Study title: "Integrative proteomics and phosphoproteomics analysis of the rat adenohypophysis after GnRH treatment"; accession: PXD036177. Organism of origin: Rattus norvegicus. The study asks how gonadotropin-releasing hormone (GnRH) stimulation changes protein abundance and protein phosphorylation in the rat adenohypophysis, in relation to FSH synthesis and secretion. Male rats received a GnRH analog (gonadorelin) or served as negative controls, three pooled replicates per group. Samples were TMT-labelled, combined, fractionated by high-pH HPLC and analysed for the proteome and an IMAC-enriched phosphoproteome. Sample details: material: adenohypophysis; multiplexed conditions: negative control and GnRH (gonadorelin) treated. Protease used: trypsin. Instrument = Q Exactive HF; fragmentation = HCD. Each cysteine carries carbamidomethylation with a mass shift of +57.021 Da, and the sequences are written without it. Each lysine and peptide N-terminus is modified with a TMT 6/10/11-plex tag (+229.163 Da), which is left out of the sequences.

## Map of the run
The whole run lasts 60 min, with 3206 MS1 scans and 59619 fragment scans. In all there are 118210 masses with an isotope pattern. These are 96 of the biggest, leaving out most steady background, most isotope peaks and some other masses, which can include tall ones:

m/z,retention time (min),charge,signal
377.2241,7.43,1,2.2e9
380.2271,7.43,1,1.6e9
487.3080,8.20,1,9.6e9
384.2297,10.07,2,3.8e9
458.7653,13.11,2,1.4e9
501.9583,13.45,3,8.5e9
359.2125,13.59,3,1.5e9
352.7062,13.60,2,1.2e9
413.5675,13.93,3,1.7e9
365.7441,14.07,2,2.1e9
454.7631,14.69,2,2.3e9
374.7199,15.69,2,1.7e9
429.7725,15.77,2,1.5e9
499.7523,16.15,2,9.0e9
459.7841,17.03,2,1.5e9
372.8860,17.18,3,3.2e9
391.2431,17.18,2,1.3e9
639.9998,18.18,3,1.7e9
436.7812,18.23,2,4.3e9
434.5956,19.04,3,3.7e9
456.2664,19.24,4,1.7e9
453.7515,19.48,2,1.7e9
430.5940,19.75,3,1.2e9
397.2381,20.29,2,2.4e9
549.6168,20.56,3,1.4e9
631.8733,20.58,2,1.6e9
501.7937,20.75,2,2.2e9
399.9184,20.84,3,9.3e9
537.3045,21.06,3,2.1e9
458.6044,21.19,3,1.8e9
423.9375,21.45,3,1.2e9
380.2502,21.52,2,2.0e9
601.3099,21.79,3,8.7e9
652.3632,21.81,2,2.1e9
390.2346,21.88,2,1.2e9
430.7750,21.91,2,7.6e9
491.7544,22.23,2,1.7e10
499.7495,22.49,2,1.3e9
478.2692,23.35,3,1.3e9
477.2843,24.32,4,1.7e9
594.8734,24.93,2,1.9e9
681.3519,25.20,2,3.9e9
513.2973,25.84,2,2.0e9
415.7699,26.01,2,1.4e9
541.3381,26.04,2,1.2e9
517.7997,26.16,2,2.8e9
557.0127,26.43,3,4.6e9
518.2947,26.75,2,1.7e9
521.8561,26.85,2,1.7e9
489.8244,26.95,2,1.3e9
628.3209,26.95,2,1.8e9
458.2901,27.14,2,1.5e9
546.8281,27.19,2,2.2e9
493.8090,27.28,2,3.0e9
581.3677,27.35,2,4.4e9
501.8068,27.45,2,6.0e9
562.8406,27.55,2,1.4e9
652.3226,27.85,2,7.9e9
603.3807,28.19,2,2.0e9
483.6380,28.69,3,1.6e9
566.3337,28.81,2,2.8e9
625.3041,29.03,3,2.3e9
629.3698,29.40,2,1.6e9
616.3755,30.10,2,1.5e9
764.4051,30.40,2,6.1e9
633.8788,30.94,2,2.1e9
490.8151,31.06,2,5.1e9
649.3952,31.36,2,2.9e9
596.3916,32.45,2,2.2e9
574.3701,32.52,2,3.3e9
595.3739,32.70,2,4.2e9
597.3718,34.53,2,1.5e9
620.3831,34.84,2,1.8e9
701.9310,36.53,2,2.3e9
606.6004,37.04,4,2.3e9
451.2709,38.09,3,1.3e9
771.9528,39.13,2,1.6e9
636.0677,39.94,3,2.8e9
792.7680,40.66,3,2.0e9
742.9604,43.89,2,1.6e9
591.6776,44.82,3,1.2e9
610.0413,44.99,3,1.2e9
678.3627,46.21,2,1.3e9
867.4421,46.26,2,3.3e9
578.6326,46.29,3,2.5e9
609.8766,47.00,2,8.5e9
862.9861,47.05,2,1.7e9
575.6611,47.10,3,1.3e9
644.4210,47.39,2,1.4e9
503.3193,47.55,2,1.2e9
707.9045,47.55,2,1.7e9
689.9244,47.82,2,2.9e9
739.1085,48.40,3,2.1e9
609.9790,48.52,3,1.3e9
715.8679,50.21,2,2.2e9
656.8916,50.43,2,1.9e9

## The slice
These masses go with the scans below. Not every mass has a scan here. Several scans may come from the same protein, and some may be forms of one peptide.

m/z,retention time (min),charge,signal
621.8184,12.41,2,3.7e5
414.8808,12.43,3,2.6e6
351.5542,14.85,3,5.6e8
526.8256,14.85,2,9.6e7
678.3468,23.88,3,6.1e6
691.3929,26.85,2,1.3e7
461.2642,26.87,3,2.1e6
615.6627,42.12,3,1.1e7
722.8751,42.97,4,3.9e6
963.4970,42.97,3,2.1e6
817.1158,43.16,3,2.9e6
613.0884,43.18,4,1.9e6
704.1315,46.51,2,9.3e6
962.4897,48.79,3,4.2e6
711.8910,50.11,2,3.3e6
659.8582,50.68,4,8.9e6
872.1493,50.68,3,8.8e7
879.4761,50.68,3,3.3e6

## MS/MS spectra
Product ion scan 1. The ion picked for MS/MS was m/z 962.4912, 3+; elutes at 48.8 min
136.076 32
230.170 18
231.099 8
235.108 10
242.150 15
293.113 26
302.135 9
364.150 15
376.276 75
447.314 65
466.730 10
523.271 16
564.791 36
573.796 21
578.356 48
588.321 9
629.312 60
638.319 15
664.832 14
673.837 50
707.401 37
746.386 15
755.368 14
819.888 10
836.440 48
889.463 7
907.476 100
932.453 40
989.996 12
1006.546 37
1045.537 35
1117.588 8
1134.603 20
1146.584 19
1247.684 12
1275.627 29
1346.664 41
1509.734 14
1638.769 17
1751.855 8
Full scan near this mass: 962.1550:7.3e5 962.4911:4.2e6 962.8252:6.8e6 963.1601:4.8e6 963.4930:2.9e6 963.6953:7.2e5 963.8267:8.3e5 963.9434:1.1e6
Fragment annotation: 376.276 y1; 447.314 y2; 578.356 y3; 707.401 y4; 836.440 y5; 907.476 y6; 1006.546 y7; 1134.603 y8; 1247.684 y9; 588.321 b4; 746.386 b6; 932.453 b8; 1045.537 b9; 1146.584 b10; 1275.627 b11; 1346.664 b12; 1509.734 b13; 1638.769 b14; 1751.855 b15; 889.463 y6-H2O; 231.099 int. TE; 235.108 int. AY; 242.150 int. LQ; 293.113 int. YE; 302.135 int. TEA; 364.150 int. EAY; 136.076 imm Y; 230.170 tag ion
Possible sequences:
- AGTEGTGELTEAYELQVAEEMAK: 99%
From: Jouberin (Ahi1, Q6DTM3)

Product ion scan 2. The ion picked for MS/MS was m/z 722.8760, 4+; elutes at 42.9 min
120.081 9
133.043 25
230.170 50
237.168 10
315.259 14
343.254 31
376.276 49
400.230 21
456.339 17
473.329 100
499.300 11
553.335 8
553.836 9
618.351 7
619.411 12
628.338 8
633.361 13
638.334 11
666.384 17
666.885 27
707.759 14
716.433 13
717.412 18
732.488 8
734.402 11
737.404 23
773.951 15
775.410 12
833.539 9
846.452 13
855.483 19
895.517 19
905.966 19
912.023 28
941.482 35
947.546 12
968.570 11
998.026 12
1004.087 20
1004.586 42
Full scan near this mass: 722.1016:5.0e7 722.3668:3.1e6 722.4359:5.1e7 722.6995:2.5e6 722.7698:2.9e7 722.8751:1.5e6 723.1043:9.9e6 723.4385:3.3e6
Fragment annotation: 376.276 y1; 473.329 y2; 237.168 y2++; 633.361 y3; 734.402 y4; 638.334 b4; 737.404 b5; 947.546 b7; 905.966 b15++; 941.482 b16++; 998.026 b17++; 775.410 b13-NH3++; 133.043 imm C(cam); 230.170 tag ion
Possible sequences:
- YSGTVPLPGIHQSEDALCTCPK: 90%
From: a variant or close relative of Jouberin (Ahi1, Q6DTM3)

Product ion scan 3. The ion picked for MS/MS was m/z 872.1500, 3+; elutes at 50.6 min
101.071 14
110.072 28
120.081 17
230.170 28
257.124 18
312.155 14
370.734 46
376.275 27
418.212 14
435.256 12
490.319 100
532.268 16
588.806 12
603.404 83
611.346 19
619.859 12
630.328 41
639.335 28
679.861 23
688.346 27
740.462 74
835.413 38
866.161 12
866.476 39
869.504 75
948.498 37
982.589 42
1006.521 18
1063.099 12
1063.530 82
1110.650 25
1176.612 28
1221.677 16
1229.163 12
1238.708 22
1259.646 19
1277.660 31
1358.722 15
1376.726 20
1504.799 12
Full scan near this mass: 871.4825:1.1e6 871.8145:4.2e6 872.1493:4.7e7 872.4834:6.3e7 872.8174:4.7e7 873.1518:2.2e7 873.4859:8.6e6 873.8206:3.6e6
Fragment annotation: 376.275 y1; 490.319 y2; 603.404 y3; 740.462 y4; 370.734 y4++; 869.504 y5; 435.256 y5++; 982.589 y6; 1110.650 y7; 1238.708 y8; 619.859 y8++; 688.346 b4; 835.413 b5; 948.498 b6; 1063.530 b7; 1176.612 b8; 1277.660 b9; 1376.726 b10; 1504.799 b11; 1006.521 b15++; 1221.677 y8-NH3; 611.346 y8-NH3++; 1259.646 b9-H2O; 1358.722 b10-H2O; 866.476 precursor-NH3+++; 257.124 int. QQ; 101.071 imm Q; 110.072 imm H; 120.081 imm F; 230.170 tag ion
Possible sequences:
- NENTFLDLTVQQIEHLNK: 99%
From: UTP--glucose-1-phosphate uridylyltransferase (Ugp2, A0A9K3Y8H8)

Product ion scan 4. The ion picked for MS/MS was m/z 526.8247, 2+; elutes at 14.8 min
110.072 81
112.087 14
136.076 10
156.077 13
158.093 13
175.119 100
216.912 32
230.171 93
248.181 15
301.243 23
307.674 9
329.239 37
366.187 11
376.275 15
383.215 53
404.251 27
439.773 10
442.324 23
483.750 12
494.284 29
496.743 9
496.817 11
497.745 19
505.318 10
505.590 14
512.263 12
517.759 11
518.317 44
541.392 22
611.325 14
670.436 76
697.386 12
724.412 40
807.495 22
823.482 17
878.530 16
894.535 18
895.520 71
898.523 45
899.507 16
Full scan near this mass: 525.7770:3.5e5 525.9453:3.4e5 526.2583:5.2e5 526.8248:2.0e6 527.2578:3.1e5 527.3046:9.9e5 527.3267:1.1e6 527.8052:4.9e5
Fragment annotation: 175.119 y1; 383.215 y3; 512.263 y4; 611.325 y5; 724.412 y6; 329.239 b1; 442.324 b2; 541.392 b3; 670.436 b4; 807.495 b5; 404.251 b5++; 878.530 b6; 439.773 b6++; 158.093 y1-NH3; 366.187 y3-NH3; 301.243 a1; 518.317 precursor-NH3++; 110.072 imm H; 112.087 imm R-NH3; 230.171 tag ion
Possible sequences:
- VIVEHAR: 99%
From: Serine/arginine-rich splicing factor 6 (Srsf6, G3V6S8)

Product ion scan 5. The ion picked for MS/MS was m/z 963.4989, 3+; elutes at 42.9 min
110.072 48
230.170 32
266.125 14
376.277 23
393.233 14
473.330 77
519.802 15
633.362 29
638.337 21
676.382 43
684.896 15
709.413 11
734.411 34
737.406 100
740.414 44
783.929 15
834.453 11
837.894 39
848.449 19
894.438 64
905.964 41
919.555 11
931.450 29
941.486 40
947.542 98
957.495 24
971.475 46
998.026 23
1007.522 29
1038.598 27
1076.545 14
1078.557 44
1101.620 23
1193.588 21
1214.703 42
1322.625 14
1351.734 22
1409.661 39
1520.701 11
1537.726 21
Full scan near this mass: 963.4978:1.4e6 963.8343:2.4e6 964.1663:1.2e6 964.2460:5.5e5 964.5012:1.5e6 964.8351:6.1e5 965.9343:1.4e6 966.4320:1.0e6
The same neutral mass as scan 2, in a different charge state and at about the same time. Recurring here: that scan's b7, b15++, b16++, b17++, y1, y2, y3 and y4.
Fragment annotation: 376.277 y1; 473.330 y2; 633.362 y3; 734.411 y4; 894.438 y5; 1007.522 y6; 1078.557 y7; 1193.588 y8; 1322.625 y9; 1409.661 y10; 1537.726 y11; 837.894 y12++; 971.475 y15++; 1076.545 y17++; 393.233 b1; 638.337 b4; 737.406 b5; 834.453 b6; 947.542 b7; 1101.620 b9; 1214.703 b10; 676.382 b11++; 740.414 b12++; 783.929 b13++; 848.449 b14++; 905.964 b15++; 941.486 b16++; 998.026 b17++; 1520.701 y11-NH3; 709.413 a5; 957.495 precursor-H2O+++; 266.125 int. HQ; 110.072 imm H; 230.170 tag ion
Possible sequences:
- YSGTVPLPGIHQSEDALCTCPK: 99%
From: a variant or close relative of Jouberin (Ahi1, Q6DTM3)

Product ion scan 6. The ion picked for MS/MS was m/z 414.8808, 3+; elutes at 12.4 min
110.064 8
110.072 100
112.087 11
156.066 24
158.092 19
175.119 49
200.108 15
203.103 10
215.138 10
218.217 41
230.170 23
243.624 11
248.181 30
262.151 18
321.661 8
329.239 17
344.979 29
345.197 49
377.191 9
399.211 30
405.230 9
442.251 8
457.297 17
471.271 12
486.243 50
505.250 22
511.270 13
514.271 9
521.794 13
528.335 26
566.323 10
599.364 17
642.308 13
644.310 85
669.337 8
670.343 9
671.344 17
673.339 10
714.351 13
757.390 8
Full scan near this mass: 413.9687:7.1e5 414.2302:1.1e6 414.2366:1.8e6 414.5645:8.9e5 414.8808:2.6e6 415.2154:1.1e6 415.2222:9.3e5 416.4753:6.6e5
Fragment annotation: 175.119 y1; 262.151 y2; 399.211 y3; 200.108 y3++; 486.243 y4; 243.624 y4++; 714.351 y6; 345.197 b1; 442.251 b2; 644.310 b4; 757.390 b5; 158.092 y1-NH3; 511.270 b3-H2O; 110.072 imm H; 112.087 imm R-NH3; 230.170 tag ion
Possible sequences:
- DPSDLSHSR: 99%
From: Endonuclease/exonuclease/phosphatase family domain-containing protein 1 (Eepd1, Q5XI74)

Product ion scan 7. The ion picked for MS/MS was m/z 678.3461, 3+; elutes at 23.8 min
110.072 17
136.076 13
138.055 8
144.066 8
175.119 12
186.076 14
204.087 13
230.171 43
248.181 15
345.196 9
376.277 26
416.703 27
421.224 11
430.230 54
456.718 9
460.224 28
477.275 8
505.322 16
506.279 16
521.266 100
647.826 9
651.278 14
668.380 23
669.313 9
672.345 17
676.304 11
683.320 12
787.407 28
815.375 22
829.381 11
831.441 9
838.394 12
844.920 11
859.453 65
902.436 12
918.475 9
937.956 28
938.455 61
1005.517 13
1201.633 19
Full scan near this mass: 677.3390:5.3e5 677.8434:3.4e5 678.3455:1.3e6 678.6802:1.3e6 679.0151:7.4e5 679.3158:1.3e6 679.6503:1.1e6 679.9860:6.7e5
Fragment annotation: 376.277 y1; 505.322 y2; 668.380 y3; 831.441 y4; 918.475 y5; 1005.517 y6; 1201.633 y8; 787.407 y11++; 844.920 y12++; 345.196 b1; 460.224 b2; 676.304 b4; 416.703 b5++; 683.320 b10++; 829.381 b12++; 815.375 b5-NH3; 456.718 b6-NH3++; 672.345 precursor-H2O+++; 136.076 imm Y; 230.171 tag ion
Possible sequences:
- DDSERPVSSYYEK: 99%
From: Jouberin (Ahi1, Q6DTM3)

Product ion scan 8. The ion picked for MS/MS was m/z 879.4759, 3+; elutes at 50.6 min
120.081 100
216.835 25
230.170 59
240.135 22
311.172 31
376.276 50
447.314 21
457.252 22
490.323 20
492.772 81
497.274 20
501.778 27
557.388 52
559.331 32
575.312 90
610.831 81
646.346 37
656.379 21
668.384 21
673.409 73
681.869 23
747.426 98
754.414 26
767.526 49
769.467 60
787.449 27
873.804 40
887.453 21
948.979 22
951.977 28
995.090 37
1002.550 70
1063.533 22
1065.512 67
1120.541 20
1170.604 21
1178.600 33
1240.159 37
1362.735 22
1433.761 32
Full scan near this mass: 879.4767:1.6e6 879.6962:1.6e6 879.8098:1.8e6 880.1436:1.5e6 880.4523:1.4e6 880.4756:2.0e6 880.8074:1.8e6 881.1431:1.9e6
Fragment annotation: 376.276 y1; 490.323 y2; 787.449 y11++; 1063.533 b7; 873.804 precursor-NH3+++; 120.081 imm F; 230.170 tag ion
Possible sequences:
- NENTFLDLTVQQIEHLNK with a sodium ion in place of a proton (+21.982 Da); the site is not settled: 30%
- QDHAQQLATIVEAREASVRER: 20%
Different peptides fit this precursor.
From: UTP--glucose-1-phosphate uridylyltransferase (Ugp2, A0A9K3Y8H8), if the peptide is right

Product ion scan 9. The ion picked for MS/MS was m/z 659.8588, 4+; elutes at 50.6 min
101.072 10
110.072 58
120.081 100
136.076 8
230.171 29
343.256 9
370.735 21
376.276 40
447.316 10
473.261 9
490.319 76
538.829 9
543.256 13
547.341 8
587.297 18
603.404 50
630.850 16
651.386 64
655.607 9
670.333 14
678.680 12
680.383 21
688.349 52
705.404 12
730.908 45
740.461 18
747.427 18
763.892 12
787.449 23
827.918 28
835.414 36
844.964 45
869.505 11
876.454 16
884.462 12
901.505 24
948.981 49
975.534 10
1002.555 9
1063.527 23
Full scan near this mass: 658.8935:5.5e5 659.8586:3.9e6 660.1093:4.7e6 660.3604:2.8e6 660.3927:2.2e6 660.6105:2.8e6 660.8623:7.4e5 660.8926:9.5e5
Relative to scan 3, this peptide measures about 21.98 Da heavier. The peaks in common include scan 3's b4, b5, b7, y1, y2, y3, y4 and y4++. Moved by the same mass, divided by the ion's charge: scan 3's y8++ to 630.850.
Fragment annotation: 376.276 y1; 490.319 y2; 603.404 y3; 740.461 y4; 370.735 y4++; 630.850 y8++; 680.383 y9++; 730.908 y10++; 787.449 y11++; 844.964 y12++; 901.505 y13++; 473.261 b2; 587.297 b3; 688.349 b4; 835.414 b5; 1063.527 b7; 670.333 b4-H2O; 655.607 precursor-NH3++++; 101.072 imm Q; 110.072 imm H; 120.081 imm F; 230.171 tag ion
Possible sequences:
- NENTFLDLTVQQIEHLNK with a sodium ion in place of a proton (+21.982 Da) (unlocalised): 90%
From: UTP--glucose-1-phosphate uridylyltransferase (Ugp2, A0A9K3Y8H8)

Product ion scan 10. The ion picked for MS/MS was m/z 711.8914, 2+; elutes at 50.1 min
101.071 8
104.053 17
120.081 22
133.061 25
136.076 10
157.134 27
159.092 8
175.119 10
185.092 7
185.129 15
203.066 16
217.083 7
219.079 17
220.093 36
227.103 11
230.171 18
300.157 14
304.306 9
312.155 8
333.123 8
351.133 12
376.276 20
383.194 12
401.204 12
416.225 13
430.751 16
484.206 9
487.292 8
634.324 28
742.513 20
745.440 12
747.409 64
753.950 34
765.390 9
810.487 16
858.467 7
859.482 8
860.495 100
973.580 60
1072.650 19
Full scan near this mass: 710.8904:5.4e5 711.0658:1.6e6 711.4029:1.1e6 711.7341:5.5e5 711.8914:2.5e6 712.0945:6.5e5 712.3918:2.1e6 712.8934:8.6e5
Fragment annotation: 133.061 y1; 220.093 y2; 351.133 y3; 634.324 b4; 747.409 b5; 860.495 b6; 973.580 b7; 1072.650 b8; 203.066 y2-NH3; 333.123 y3-H2O; 219.079 int. MS; 104.053 imm M; 230.171 tag ion
Possible sequences:
- TTSDLLLVMSN: 99%
From: UTP--glucose-1-phosphate uridylyltransferase (Ugp2, A0A9K3Y8H8)

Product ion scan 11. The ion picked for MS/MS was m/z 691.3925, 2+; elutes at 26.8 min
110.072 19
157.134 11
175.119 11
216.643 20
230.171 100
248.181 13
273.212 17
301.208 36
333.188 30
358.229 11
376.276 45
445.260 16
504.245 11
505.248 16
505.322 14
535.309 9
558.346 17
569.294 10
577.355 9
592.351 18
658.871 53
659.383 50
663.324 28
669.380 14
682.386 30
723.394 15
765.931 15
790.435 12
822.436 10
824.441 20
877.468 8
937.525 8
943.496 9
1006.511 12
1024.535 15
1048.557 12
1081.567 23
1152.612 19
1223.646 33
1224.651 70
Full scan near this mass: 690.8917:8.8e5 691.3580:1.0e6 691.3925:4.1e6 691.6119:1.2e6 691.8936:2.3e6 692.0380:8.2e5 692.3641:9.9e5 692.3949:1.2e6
Fragment annotation: 376.276 y1; 505.322 y2; 592.351 y3; 723.394 y4; 824.441 y5; 937.525 y6; 301.208 b1; 358.229 b2; 445.260 b3; 558.346 b4; 790.435 b6; 877.468 b7; 1006.511 b8; 273.212 a1; 682.386 precursor-H2O++; 230.171 tag ion
Possible sequences:
- AGSLTMSEK: 99%
From: UTP--glucose-1-phosphate uridylyltransferase (Ugp2, A0A9K3Y8H8)

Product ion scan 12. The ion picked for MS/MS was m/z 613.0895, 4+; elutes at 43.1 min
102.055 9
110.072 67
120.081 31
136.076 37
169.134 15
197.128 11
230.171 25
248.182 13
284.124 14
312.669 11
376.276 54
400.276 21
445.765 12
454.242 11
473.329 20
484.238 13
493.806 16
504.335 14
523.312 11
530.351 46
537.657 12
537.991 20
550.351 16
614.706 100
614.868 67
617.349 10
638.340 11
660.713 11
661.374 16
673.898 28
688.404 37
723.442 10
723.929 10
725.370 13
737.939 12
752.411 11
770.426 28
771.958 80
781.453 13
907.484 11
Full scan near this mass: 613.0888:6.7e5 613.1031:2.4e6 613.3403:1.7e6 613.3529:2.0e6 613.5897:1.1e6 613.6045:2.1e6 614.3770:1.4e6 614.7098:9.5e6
Fragment annotation: 376.276 y1; 523.312 y2; 638.340 y3; 725.370 y4; 493.806 b5++; 550.351 b6++; 614.868 b7++; 688.404 b8++; 737.939 b9++; 781.453 b10++; 661.374 y4-CH4SO; 102.055 imm E; 120.081 imm F; 136.076 imm Y; 230.171 tag ion
Possible sequences:
- KNEGVIEFVSYSDM(ox)K: 99%
From: a variant or close relative of Serine/arginine-rich splicing factor 6 (Srsf6, G3V6S8)

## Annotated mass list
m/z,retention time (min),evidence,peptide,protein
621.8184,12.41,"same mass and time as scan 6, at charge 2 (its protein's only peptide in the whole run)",DPSDLSHSR,Eepd1 (rests on one peptide)
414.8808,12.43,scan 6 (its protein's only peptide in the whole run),DPSDLSHSR,Eepd1 (rests on one peptide)
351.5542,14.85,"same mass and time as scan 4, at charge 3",VIVEHAR,Srsf6
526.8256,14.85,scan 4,VIVEHAR,Srsf6
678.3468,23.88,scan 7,DDSERPVSSYYEK,Ahi1
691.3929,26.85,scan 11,AGSLTMSEK,Ugp2
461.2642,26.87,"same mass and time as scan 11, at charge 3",AGSLTMSEK,Ugp2
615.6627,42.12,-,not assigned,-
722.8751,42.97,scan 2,YSGTVPLPGIHQSEDALCTCPK,a variant or close relative of Ahi1
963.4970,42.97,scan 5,YSGTVPLPGIHQSEDALCTCPK,a variant or close relative of Ahi1
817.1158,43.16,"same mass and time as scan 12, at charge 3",KNEGVIEFVSYSDM(ox)K,a variant or close relative of Srsf6
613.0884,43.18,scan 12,KNEGVIEFVSYSDM(ox)K,a variant or close relative of Srsf6
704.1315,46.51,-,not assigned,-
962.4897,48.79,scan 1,AGTEGTGELTEAYELQVAEEMAK,Ahi1
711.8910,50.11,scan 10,TTSDLLLVMSN,Ugp2
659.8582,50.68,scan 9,NENTFLDLTVQQIEHLNK with a sodium ion in place of a proton (+21.982 Da); the site is not settled,Ugp2
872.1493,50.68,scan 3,NENTFLDLTVQQIEHLNK,Ugp2
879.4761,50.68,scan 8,NENTFLDLTVQQIEHLNK with a sodium ion in place of a proton (+21.982 Da) (unlocalised) (only a guess),"Ugp2, if the peptide is right"

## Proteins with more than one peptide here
- Scans 1, 2, 5 and 7: 3 peptides of Jouberin (Ahi1, Q6DTM3) or of its close relatives.
- Scans 3, 9, 10 and 11: 3 peptides of UTP--glucose-1-phosphate uridylyltransferase (Ugp2, A0A9K3Y8H8). These scans cover residues 134-151, 397-407 and 413-421 of its 508 residues. Scan 8 may belong here too.
- Scans 4 and 12: 2 peptides of Serine/arginine-rich splicing factor 6 (Srsf6, G3V6S8) or of its close relatives.